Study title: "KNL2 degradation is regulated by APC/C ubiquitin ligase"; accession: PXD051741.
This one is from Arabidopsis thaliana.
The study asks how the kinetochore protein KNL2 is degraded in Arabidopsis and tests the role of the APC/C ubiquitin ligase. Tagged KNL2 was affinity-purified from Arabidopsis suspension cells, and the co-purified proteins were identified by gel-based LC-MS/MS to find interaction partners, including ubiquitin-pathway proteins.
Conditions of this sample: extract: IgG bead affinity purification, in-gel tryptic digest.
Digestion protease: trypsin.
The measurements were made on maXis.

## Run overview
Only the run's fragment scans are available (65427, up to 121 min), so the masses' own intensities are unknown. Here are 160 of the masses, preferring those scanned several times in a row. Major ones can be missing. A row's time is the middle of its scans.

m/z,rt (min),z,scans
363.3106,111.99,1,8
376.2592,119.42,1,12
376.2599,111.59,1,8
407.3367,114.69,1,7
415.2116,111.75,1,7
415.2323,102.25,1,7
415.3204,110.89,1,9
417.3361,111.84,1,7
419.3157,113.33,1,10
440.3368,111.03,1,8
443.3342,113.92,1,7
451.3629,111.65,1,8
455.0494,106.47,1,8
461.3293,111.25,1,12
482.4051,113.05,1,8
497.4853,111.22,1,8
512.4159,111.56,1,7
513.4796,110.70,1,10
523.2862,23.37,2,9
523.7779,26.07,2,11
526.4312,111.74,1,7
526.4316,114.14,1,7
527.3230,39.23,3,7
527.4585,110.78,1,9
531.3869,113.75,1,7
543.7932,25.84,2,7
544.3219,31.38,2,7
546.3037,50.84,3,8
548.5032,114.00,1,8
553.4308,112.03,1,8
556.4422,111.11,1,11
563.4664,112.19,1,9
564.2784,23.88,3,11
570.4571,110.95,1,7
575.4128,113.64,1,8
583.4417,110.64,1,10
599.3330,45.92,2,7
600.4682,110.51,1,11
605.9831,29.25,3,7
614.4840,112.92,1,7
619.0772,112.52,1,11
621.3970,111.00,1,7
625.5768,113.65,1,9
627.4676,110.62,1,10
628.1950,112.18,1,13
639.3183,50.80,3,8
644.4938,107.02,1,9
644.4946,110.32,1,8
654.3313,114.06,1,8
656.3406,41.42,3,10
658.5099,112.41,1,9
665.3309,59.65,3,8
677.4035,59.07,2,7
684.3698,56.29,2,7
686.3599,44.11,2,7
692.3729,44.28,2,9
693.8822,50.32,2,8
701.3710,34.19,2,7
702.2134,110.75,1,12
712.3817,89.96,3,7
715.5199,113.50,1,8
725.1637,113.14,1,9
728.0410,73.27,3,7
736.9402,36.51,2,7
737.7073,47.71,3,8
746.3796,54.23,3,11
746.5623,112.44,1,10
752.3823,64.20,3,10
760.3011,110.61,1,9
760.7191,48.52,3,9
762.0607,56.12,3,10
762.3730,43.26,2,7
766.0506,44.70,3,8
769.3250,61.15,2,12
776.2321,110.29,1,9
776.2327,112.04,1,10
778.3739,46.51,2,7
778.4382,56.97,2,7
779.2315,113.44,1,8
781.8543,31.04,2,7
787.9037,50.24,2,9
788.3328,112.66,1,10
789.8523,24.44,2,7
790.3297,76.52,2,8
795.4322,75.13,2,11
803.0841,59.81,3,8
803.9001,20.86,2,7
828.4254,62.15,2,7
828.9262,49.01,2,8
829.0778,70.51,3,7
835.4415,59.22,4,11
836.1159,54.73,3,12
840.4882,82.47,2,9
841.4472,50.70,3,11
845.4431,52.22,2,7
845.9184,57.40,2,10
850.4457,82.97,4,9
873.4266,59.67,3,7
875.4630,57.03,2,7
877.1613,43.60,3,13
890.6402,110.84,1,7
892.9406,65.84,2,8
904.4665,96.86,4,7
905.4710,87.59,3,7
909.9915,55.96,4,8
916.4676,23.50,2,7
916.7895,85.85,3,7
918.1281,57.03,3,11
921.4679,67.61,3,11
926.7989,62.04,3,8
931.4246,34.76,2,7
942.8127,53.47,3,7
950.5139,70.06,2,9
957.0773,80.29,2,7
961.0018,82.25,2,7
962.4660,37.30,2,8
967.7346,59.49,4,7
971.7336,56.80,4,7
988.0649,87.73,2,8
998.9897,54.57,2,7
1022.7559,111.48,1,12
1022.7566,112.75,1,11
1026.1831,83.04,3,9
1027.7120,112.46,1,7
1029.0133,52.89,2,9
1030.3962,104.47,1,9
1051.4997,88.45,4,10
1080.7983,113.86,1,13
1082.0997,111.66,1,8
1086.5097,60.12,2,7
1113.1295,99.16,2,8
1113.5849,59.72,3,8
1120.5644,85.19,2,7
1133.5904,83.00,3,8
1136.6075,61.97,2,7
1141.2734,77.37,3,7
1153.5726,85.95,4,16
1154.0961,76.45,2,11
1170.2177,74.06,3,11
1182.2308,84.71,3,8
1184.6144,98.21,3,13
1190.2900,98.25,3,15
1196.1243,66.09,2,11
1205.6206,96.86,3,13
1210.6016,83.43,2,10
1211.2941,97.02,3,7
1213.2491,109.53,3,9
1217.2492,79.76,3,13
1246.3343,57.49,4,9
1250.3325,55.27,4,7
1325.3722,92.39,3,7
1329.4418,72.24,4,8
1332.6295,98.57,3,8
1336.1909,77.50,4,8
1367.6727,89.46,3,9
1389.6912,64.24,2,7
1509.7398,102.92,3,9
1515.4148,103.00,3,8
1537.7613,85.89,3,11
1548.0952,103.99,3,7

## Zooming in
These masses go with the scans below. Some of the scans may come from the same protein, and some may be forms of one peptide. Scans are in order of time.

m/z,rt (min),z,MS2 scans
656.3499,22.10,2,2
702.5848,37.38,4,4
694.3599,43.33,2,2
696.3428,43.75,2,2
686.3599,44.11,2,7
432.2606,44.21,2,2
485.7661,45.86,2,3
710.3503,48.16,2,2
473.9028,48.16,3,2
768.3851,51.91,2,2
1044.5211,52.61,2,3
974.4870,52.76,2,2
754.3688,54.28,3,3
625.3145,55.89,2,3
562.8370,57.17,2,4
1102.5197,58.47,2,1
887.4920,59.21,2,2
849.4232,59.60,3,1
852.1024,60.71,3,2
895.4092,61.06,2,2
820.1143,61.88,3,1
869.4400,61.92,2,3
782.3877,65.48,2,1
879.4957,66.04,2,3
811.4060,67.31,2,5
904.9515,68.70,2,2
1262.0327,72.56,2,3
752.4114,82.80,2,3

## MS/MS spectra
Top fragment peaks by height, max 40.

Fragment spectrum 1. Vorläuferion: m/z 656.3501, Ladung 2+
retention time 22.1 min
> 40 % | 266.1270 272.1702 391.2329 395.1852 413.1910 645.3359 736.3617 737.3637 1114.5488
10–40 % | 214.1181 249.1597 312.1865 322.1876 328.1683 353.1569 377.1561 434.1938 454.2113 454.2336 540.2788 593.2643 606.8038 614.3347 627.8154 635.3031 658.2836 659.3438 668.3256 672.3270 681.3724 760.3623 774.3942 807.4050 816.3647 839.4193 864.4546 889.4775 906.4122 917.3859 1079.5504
Matches: unknown

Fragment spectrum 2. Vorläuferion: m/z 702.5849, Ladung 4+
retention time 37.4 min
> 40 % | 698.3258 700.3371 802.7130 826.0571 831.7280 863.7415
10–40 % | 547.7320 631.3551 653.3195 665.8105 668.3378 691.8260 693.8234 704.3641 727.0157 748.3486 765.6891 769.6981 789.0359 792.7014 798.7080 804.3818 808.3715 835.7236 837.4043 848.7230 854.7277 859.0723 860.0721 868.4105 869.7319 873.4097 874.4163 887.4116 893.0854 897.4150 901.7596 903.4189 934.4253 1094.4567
Matches: none found

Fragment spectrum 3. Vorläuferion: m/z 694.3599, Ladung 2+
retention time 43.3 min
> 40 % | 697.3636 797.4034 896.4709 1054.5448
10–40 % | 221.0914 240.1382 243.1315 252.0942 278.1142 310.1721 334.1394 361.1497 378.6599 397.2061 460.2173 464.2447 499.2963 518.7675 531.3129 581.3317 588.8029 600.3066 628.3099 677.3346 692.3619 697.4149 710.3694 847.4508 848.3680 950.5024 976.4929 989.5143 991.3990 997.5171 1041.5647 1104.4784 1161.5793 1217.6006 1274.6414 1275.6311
Matches:
  IGYGTVSEALSYK, near certain
Ion assignments: 310.1721 y2+ | 397.2061 y3+ | 581.3317 y5+ | 710.3694 y6+ | 797.4034 y7+ | 896.4709 y8+ | 997.5171 y9+ | 1054.5448 y10+ | 1217.6006 y11+ | 1274.6414 y12+ | 692.3619 y6-H2O+ | 518.7675 y10-H2O++ | 600.3066 y11-H2O++ | 221.0914 int(GY) | 278.1142 int(GYG)

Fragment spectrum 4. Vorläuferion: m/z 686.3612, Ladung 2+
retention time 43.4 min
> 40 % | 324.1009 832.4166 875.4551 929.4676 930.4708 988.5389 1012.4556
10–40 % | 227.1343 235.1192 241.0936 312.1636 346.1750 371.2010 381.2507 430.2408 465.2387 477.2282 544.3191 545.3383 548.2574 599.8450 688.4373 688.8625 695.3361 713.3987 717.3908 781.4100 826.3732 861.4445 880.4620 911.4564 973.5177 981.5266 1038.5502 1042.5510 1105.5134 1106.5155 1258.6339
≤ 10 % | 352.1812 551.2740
Matches:
  IGYGTVSEALAYK, very likely
Ion assignments: 781.4100 y7+ | 981.5266 y9+ | 1038.5502 y10+ | 1258.6339 y12+

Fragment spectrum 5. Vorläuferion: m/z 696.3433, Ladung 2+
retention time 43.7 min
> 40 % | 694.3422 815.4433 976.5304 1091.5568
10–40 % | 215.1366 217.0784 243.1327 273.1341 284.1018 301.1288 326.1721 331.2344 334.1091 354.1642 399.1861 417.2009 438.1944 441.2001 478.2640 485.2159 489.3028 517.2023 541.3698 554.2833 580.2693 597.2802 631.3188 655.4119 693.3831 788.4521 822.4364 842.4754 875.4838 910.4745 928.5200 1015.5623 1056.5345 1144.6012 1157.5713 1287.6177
Matches:
  NWDTSGLEGTALK, near certain
Ion assignments: 331.2344 y3+ | 489.3028 y5+ | 788.4521 y8+ | 875.4838 y9+ | 976.5304 y10+ | 1091.5568 y11+ | 301.1288 b2+ | 517.2023 b4+ | 284.1018 b2-NH3+ | 273.1341 a2+

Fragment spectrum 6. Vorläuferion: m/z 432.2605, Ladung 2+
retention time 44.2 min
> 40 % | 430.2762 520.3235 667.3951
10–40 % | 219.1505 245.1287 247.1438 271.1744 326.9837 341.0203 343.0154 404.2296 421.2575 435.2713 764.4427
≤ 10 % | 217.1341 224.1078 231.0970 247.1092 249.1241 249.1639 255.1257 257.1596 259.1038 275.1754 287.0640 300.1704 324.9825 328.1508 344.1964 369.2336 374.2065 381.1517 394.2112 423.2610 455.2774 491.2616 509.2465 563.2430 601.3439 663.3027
Matches:
  VPFVFVR, likely
Ion assignments: 421.2575 y3+ | 520.3235 y4+ | 667.3951 y5+ | 764.4427 y6+ | 344.1964 b3+ | 257.1596 y2-NH3+ | 404.2296 y3-NH3+ | 374.2065 y6-NH3++ | 423.2610 precursor-H2O++ | 217.1341 int(PF-CO) | 219.1505 int(FV-CO) | 245.1287 int(PF) | 247.1438 int(FV) | 394.2112 int(FVF) | 491.2616 int(PFVF)

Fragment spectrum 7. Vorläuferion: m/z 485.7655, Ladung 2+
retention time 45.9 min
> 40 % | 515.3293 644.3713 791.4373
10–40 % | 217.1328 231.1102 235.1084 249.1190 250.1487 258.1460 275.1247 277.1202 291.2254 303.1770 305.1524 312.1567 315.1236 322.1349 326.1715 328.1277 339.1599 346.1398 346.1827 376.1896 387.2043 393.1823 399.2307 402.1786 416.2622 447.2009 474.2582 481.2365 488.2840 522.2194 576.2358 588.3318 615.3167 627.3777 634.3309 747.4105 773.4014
Matches:
  LIEFSFSK, toss-up
Ion assignments: 615.3167 y5+

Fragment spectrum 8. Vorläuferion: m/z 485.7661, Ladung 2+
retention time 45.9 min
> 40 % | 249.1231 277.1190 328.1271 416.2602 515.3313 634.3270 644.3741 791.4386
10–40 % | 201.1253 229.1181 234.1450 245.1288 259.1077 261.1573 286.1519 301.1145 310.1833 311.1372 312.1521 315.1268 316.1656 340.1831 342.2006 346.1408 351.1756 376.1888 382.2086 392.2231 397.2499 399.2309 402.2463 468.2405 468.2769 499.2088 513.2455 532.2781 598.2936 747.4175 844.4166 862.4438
Matches:
  LIEFSFSK, long shot
Ion assignments: 234.1450 y2+ | 468.2405 y4+ | 598.2936 y5-NH3+

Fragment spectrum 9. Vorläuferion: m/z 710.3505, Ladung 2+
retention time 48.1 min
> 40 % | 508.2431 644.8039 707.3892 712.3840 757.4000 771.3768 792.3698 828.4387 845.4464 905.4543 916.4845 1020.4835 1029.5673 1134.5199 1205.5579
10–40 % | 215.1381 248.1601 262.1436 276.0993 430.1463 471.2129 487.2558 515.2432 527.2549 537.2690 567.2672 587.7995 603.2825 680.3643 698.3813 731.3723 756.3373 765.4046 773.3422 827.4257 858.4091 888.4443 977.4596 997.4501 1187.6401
Matches:
  LTANDLFHEMTK, near certain
Ion assignments: 248.1601 y2+ | 508.2431 y4+ | 792.3698 y6+ | 905.4543 y7+ | 1020.4835 y8+ | 1134.5199 y9+ | 1205.5579 y10+ | 603.2825 y10++ | 215.1381 b2+ | 515.2432 b5+ | 644.8039 y11-H2O++

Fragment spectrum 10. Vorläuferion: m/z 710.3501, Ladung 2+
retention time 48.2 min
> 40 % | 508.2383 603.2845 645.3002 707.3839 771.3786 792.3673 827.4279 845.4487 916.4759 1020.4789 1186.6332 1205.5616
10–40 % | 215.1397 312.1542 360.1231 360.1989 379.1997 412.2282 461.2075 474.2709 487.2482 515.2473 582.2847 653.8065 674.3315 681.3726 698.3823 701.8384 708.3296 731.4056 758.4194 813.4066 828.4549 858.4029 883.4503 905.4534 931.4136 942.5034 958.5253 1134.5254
Same precursor as scan 9 and at about the same time. Recurring here: scan 9's b5+, y4+, y6+, y7+, y8+, y9+, y10+ and y10++.
Matches:
  LTANDLFHEMTK, near certain
Ion assignments: 379.1997 y3+ | 508.2383 y4+ | 645.3002 y5+ | 792.3673 y6+ | 905.4534 y7+ | 1020.4789 y8+ | 1134.5254 y9+ | 1205.5616 y10+ | 603.2845 y10++ | 653.8065 y11++ | 215.1397 b2+ | 515.2473 b5+ | 487.2482 a5+ | 701.8384 precursor-NH3++

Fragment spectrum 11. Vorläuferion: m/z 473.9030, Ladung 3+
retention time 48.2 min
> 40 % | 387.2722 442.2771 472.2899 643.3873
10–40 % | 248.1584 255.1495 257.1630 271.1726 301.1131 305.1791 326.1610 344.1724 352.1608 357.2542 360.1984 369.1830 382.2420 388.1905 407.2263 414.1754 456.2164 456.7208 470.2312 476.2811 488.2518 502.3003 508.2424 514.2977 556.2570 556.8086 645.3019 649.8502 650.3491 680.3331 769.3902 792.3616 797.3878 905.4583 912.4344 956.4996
Same neutral mass as scan 9, at another charge and at about the same time. Recurring here: that scan's y2+, y4+, y6+ and y7+.
Matches:
  LTANDLFHEMTK, very likely
Ion assignments: 248.1584 y2+ | 508.2424 y4+ | 645.3019 y5+ | 792.3616 y6+ | 905.4583 y7+

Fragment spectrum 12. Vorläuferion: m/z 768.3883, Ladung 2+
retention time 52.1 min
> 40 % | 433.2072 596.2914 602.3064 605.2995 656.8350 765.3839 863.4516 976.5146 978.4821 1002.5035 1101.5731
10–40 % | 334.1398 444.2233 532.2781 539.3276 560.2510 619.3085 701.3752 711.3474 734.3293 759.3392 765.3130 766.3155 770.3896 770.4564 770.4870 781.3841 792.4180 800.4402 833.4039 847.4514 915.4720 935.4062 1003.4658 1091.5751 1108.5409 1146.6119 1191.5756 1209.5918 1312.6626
Matches:
  SAAC[+57.0215]GLLASLAEASSK, toss-up
Ion assignments: 792.4180 y8+ | 863.4516 y9+ | 976.5146 y10+ | 560.2510 b6+

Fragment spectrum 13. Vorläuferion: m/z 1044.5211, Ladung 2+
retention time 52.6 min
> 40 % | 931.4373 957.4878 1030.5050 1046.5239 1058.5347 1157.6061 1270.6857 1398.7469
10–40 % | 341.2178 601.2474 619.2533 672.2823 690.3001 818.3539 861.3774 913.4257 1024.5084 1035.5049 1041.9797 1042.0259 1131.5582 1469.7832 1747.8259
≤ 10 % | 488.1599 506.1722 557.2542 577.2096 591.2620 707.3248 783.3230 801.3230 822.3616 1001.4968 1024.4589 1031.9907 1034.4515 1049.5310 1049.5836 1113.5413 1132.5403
Matches:
  DDSSTLAQIVTPTTTTDPPK, very likely
Ion assignments: 341.2178 y3+ | 957.4878 y9+ | 1058.5347 y10+ | 1157.6061 y11+ | 1270.6857 y12+ | 1398.7469 y13+ | 1469.7832 y14+ | 506.1722 b5+ | 619.2533 b6+ | 690.3001 b7+ | 818.3539 b8+ | 931.4373 b9+ | 1030.5050 b10+ | 1131.5582 b11+ | 1747.8259 b17+ | 488.1599 b5-H2O+ | 601.2474 b6-H2O+ | 672.2823 b7-H2O+ | 801.3230 b8-NH3+ | 913.4257 b9-H2O+ | 1113.5413 b11-H2O+ | 591.2620 a6+

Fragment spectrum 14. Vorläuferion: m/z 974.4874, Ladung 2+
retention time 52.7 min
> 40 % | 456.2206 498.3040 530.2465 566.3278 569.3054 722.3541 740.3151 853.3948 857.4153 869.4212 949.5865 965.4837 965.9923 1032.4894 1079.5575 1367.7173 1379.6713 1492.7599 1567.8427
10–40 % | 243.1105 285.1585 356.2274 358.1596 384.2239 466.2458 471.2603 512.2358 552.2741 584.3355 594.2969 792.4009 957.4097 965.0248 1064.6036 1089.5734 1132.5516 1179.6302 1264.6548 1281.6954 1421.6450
Matches:
  NQNVLN[+0.9840]GQLLLGNC[+57.0215]YAR, very likely
Ion assignments: 740.3151 y6+ | 853.3948 y7+ | 1079.5575 y9+ | 1264.6548 y11+ | 1379.6713 y12+ | 1492.7599 y13+ | 243.1105 b2+ | 456.2206 b4+ | 569.3054 b5+ | 869.4212 b8+ | 552.2741 b5-NH3+ | 965.4837 precursor-H2O++ | 965.9923 precursor-NH3++ | 285.1585 int(LGN)

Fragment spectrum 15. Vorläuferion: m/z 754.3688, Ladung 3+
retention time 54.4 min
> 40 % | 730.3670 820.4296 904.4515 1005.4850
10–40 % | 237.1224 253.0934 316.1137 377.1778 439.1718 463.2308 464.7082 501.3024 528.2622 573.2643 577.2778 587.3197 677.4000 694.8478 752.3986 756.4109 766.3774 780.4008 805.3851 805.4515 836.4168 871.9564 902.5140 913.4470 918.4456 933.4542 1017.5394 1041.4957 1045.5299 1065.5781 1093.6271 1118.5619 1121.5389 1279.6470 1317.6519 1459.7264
Matches: no confident match

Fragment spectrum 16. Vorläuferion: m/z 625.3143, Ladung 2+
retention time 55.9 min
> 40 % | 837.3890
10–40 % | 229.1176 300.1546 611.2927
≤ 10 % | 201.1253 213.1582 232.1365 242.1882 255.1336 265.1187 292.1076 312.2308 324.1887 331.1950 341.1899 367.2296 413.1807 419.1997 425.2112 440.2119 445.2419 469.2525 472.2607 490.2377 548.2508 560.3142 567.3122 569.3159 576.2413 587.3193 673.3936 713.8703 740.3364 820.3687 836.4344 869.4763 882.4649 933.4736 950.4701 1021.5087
Matches:
  DIAIPEWYSR, near certain
Ion assignments: 425.2112 y3+ | 611.2927 y4+ | 740.3364 y5+ | 837.3890 y6+ | 419.1997 y6++ | 950.4701 y7+ | 1021.5087 y8+ | 229.1176 b2+ | 300.1546 b3+ | 820.3687 y6-NH3+ | 201.1253 a2+ | 413.1807 int(PEW) | 576.2413 int(PEWY)

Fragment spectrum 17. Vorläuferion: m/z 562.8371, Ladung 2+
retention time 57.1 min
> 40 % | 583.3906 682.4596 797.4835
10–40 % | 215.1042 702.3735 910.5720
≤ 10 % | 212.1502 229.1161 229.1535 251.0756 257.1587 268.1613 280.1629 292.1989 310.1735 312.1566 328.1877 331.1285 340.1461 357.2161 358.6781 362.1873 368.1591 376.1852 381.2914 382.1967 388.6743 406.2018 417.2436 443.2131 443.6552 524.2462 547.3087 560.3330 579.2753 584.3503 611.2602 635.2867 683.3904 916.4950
Matches:
  DVIDVPLVVR, very likely
Ion assignments: 583.3906 y5+ | 292.1989 y5++ | 682.4596 y6+ | 797.4835 y7+ | 910.5720 y8+ | 215.1042 b2+ | 328.1877 b3+ | 443.2131 b4+ | 257.1587 y2-NH3+ | 310.1735 b3-H2O+ | 229.1161 int(ID) | 312.1566 int(DVP)

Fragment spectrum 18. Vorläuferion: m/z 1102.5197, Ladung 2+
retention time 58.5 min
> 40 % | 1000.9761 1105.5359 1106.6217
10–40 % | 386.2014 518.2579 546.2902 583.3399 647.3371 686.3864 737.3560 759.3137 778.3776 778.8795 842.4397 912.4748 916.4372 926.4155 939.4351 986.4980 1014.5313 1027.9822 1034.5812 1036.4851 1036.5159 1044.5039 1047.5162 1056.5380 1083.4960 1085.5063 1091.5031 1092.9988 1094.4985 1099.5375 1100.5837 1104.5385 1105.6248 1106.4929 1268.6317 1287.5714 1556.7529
Matches:
  LQLDLGNSATSEDQDVSNLAN, toss-up
Ion assignments: 518.2579 y5+ | 583.3399 b5+ | 912.4748 b9+

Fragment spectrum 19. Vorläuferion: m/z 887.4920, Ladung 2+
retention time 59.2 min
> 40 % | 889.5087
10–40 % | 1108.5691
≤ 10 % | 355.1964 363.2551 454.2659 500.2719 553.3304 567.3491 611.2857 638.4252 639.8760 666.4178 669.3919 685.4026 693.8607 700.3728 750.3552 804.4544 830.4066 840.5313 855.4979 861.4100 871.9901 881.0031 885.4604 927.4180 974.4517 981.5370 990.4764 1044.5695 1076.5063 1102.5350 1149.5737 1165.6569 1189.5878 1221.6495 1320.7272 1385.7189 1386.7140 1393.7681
Matches:
  VPTGVVIPFGSM[+15.9949]ELALK, very likely
Ion assignments: 1108.5691 y10+ | 1221.6495 y11+ | 1320.7272 y12+ | 355.1964 b4+ | 454.2659 b5+ | 553.3304 b6+ | 666.4178 b7+ | 1044.5695 y10-CH4SO+ | 638.4252 a7+ | 855.4979 precursor-CH4SO++

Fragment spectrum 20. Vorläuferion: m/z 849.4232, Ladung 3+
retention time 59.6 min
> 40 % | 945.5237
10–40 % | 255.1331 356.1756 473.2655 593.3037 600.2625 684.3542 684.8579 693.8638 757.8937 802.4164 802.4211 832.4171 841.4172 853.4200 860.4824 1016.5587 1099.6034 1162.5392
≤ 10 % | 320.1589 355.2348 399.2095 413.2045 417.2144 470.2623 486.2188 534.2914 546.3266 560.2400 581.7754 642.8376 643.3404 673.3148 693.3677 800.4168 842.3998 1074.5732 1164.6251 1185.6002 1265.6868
Matches:
  LQLDLGNSATSEDQDVSNLANTLK, very likely
Ion assignments: 546.3266 y5+ | 860.4824 y8+ | 1074.5732 y10+ | 853.4200 y16++ | 355.2348 b3+ | 470.2623 b4+ | 1185.6002 y11-NH3+ | 593.3037 y11-NH3++

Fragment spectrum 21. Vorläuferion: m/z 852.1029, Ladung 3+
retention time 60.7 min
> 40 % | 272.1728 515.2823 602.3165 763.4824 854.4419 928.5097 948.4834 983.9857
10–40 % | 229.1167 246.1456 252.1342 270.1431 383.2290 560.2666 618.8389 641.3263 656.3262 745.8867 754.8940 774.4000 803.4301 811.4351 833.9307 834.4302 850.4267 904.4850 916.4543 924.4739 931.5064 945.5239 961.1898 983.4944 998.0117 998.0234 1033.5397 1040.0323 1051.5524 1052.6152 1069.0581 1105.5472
Matches:
  GVSSSAAVEVASMSAIAAAHGLSIDPR, toss-up
Ion assignments: 272.1728 y2+ | 834.4302 y17++ | 948.4834 y19++ | 998.0234 y20++ | 1033.5397 y21++ | 1069.0581 y22++ | 560.2666 b7+ | 641.3263 b8-H2O+

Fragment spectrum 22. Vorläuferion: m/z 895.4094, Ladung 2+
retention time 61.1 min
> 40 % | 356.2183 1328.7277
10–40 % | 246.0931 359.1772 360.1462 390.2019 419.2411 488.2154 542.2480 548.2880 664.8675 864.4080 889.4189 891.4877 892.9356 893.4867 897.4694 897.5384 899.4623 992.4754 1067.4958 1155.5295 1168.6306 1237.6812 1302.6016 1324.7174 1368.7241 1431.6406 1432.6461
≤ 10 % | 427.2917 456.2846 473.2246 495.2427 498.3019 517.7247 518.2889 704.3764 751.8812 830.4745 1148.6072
Matches:
  NMLEFYQC[+57.0215]GVEMIR, near certain
Ion assignments: 419.2411 y3+ | 548.2880 y4+ | 704.3764 y6+ | 864.4080 y7+ | 992.4754 y8+ | 1155.5295 y9+ | 1302.6016 y10+ | 1431.6406 y11+ | 246.0931 b2+ | 359.1772 b3+ | 488.2154 b4+ | 390.2019 int(LEF) | 1432.6461 y11+ isotope

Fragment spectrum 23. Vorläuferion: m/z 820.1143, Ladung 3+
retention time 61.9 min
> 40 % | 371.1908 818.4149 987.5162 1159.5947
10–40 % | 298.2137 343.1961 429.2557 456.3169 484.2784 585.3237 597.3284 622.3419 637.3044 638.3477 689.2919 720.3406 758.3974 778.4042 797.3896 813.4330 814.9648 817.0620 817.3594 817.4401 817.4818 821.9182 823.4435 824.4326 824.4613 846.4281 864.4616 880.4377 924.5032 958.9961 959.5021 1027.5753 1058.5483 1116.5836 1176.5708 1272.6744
Matches:
  LLAMIC[+57.0215]QPAEVVGLVEIPNHVR, very likely
Ion assignments: 622.3419 y5+ | 864.4616 y7+ | 814.9648 y15++ | 958.9961 y17++ | 1116.5836 y20++ | 298.2137 b3+ | 429.2557 b4+ | 959.5021 y17++ isotope

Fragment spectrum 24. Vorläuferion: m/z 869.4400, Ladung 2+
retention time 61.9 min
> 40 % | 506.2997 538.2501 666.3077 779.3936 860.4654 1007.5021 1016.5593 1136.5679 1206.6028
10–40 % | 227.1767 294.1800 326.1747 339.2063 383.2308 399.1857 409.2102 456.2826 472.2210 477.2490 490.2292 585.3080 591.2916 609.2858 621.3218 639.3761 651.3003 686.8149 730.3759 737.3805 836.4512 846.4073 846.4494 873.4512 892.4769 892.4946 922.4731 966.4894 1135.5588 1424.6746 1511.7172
Matches:
  LLSSMAQDLLGAEDFK, near certain
Ion assignments: 294.1800 y2+ | 409.2102 y3+ | 538.2501 y4+ | 609.2858 y5+ | 666.3077 y6+ | 779.3936 y7+ | 892.4769 y8+ | 1007.5021 y9+ | 1135.5588 y10+ | 1206.6028 y11+ | 1424.6746 y13+ | 1511.7172 y14+ | 227.1767 b2+ | 846.4073 b8+ | 383.2308 b4-H2O+ | 585.3080 b6-H2O+

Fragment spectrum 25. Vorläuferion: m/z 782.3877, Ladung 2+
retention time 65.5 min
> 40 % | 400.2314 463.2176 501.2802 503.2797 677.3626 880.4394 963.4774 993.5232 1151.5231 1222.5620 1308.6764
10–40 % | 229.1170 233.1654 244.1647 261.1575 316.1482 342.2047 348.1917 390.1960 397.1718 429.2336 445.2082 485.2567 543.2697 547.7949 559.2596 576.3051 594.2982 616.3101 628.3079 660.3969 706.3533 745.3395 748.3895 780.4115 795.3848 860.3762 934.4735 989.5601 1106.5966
Matches:
  DLLAGC[+57.0215]WAPYLER, near certain
Ion assignments: 677.3626 y5+ | 748.3895 y6+ | 934.4735 y7+ | 1151.5231 y9+ | 1222.5620 y10+ | 229.1170 b2+ | 342.2047 b3+

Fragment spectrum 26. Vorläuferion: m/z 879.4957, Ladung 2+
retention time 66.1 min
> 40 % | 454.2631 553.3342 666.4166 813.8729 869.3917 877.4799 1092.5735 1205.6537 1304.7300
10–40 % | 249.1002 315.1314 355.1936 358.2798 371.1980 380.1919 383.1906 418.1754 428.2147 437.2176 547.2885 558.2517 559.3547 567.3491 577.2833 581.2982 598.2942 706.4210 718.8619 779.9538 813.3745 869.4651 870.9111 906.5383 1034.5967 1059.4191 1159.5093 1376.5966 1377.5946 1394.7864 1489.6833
Compared with scan 19, the neutral mass is about 15.99 Da lighter. Recurring here: scan 19's b4+, b5+, b6+ and b7+. Moved by the same mass: scan 19's y10+ to 1092.5735, y11+ to 1205.6537, y12+ to 1304.7300.
Matches:
  VPTGVVIPFGSMELALK, very likely
Ion assignments: 1092.5735 y10+ | 1205.6537 y11+ | 1304.7300 y12+ | 355.1936 b4+ | 454.2631 b5+ | 553.3342 b6+ | 666.4166 b7+ | 567.3491 int(PTGVVI)

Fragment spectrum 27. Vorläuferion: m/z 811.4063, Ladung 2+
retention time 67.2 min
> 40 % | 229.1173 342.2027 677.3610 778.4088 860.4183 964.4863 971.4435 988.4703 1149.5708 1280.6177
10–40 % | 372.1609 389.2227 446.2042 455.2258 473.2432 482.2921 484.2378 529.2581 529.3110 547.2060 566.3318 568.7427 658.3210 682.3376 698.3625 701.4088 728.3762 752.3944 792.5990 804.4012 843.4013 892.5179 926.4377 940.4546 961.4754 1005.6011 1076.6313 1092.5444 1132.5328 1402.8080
Matches:
  DLLMGQWTPYLER, near certain
Ion assignments: 677.3610 y5+ | 778.4088 y6+ | 964.4863 y7+ | 1092.5444 y8+ | 1149.5708 y9+ | 1280.6177 y10+ | 229.1173 b2+ | 342.2027 b3+ | 473.2432 b4+ | 658.3210 b6+ | 1132.5328 y9-NH3+ | 455.2258 b4-H2O+

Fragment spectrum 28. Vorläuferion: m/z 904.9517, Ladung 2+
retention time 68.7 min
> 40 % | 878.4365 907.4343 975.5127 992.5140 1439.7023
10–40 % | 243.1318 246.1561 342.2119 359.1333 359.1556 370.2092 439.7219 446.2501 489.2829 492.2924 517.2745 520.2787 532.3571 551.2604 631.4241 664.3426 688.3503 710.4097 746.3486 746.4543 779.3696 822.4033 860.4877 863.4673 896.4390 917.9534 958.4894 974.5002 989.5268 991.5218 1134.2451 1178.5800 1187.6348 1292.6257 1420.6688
Matches:
  AAGGLFNWEEEIFVAR, very likely
Ion assignments: 246.1561 y2+ | 492.2924 y4+ | 863.4673 y7+ | 992.5140 y8+ | 1178.5800 y9+ | 1292.6257 y10+ | 1439.7023 y11+ | 370.2092 b5+ | 517.2745 b6+ | 974.5002 y8-H2O+ | 342.2119 a5+ | 489.2829 a6+ | 896.4390 precursor-NH3++

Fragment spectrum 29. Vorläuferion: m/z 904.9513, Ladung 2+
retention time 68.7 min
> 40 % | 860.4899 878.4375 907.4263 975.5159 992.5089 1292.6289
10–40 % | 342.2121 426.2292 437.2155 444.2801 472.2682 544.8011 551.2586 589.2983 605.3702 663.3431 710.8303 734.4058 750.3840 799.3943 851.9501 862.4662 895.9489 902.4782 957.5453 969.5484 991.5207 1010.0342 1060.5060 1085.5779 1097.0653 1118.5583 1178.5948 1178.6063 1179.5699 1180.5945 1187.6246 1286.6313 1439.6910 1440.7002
The same precursor as scan 28 and at about the same time. The peaks in common include scan 28's y8+, y9+, y10+ and y11+.
Matches:
  AAGGLFNWEEEIFVAR, very likely
Ion assignments: 605.3702 y5+ | 734.4058 y6+ | 992.5089 y8+ | 1178.5948 y9+ | 1292.6289 y10+ | 1439.6910 y11+ | 799.3943 b8-H2O+ | 895.9489 precursor-H2O++ | 1440.7002 y11+ isotope

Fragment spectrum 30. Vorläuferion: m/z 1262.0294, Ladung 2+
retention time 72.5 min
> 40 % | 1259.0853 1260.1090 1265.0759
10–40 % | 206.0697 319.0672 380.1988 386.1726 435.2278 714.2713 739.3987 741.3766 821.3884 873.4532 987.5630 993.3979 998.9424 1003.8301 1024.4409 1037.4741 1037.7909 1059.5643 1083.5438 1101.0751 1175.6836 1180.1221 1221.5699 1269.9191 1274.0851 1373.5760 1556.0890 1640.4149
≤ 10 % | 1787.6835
Matches:
  APTFDMDLSDFMDGDEPISYEK, toss-up
Ion assignments: 1037.4741 y9+ | 1787.6835 b16+

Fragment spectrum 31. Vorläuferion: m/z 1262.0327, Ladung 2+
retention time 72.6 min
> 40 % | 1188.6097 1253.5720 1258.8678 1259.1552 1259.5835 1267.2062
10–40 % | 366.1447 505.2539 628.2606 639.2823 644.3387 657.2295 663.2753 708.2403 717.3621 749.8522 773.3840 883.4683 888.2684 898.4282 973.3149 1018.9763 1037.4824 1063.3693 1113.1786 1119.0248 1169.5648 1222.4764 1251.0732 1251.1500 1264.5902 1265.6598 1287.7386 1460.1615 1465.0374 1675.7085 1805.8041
Matches:
  APTFDMDLSDFMDGDEPISYEK, toss-up
Ion assignments: 1037.4824 y9+ | 663.2753 b6+

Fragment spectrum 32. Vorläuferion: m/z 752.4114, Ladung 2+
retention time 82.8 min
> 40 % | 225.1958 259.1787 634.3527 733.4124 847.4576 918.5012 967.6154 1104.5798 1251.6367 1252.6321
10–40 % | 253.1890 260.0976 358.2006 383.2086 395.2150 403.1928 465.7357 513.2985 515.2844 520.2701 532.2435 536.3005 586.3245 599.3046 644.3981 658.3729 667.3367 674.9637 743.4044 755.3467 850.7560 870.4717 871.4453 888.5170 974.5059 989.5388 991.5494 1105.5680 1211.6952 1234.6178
Matches:
  [+26.0157]-ILFDAANVLTGSTR, very likely
Ion assignments: 634.3527 y6+ | 733.4124 y7+ | 847.4576 y8+ | 918.5012 y9+ | 989.5388 y10+ | 1104.5798 y11+ | 1251.6367 y12+ | 253.1890 b2+ | 515.2844 b4+ | 586.3245 b5+ | 870.4717 b8+ | 403.1928 y4-NH3+ | 1234.6178 y12-NH3+ | 225.1958 a2+ | 743.4044 precursor-H2O++ | 1252.6321 y12+ isotope

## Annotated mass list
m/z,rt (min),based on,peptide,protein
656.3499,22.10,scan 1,unknown,-
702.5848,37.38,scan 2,unknown,-
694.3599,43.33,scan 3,IGYGTVSEALSYK,ARA1
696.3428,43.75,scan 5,NWDTSGLEGTALK,GWD3
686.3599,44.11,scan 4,IGYGTVSEALAYK,a variant or close relative of ARA1
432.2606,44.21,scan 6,VPFVFVR (uncertain),"ARA1, if the peptide is right"
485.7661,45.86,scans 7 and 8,LIEFSFSK (uncertain),"F19K16.1, if the peptide is right"
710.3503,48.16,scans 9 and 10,LTANDLFHEMTK,F19K16.1
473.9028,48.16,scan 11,LTANDLFHEMTK,F19K16.1
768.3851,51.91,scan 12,SAAC[+57.0215]GLLASLAEASSK (uncertain),"GWD3, if the peptide is right"
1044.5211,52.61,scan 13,DDSSTLAQIVTPTTTTDPPK,F19K16.1
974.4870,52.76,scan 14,NQNVLN[+0.9840]GQLLLGNC[+57.0215]YAR,F19K16.1
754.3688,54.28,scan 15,unknown,-
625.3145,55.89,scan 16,DIAIPEWYSR,ARA1
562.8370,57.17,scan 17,DVIDVPLVVR,ARA1
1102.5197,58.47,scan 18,LQLDLGNSATSEDQDVSNLAN (uncertain),"F19K16.1, if the peptide is right"
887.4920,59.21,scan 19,VPTGVVIPFGSM[+15.9949]ELALK,GWD3
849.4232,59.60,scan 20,LQLDLGNSATSEDQDVSNLANTLK,F19K16.1
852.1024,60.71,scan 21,GVSSSAAVEVASMSAIAAAHGLSIDPR (uncertain),"ARA1, if the peptide is right"
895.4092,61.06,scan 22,NMLEFYQC[+57.0215]GVEMIR,ARA1
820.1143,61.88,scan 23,LLAMIC[+57.0215]QPAEVVGLVEIPNHVR,ARA1
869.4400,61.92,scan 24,LLSSMAQDLLGAEDFK,F19K16.1
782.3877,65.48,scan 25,DLLAGC[+57.0215]WAPYLER,a variant or close relative of ARA1
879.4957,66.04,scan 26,VPTGVVIPFGSMELALK,GWD3
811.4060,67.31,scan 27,DLLMGQWTPYLER,ARA1
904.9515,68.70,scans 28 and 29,AAGGLFNWEEEIFVAR,ARA1
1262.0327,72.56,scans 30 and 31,APTFDMDLSDFMDGDEPISYEK (uncertain),"ARA1, if the peptide is right"
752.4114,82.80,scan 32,[+26.0157]-ILFDAANVLTGSTR,F19K16.1

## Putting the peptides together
- Scans 3, 4, 16, 17, 22, 23, 25, 27, 28 and 29: 9 peptides of L-arabinokinase (ARA1, O23461) or of its close relatives. Scans 6, 21, 30 and 31 may belong here too.
- Scans 5, 19 and 26: 2 peptides of Phosphoglucan, water dikinase, chloroplastic (GWD3, Q6ZY51). These scans cover residues 239-251 and 908-924 of its 1196 residues. Scan 12 may belong here too.
- Scans 9, 10, 11, 13, 14, 20, 24 and 32: 6 peptides of F18B13.11 protein (F19K16.1, Q9S7T4). These scans cover residues 100-119, 295-327 and 421-470 of its 1076 residues. Scans 7, 8 and 18 may belong here too.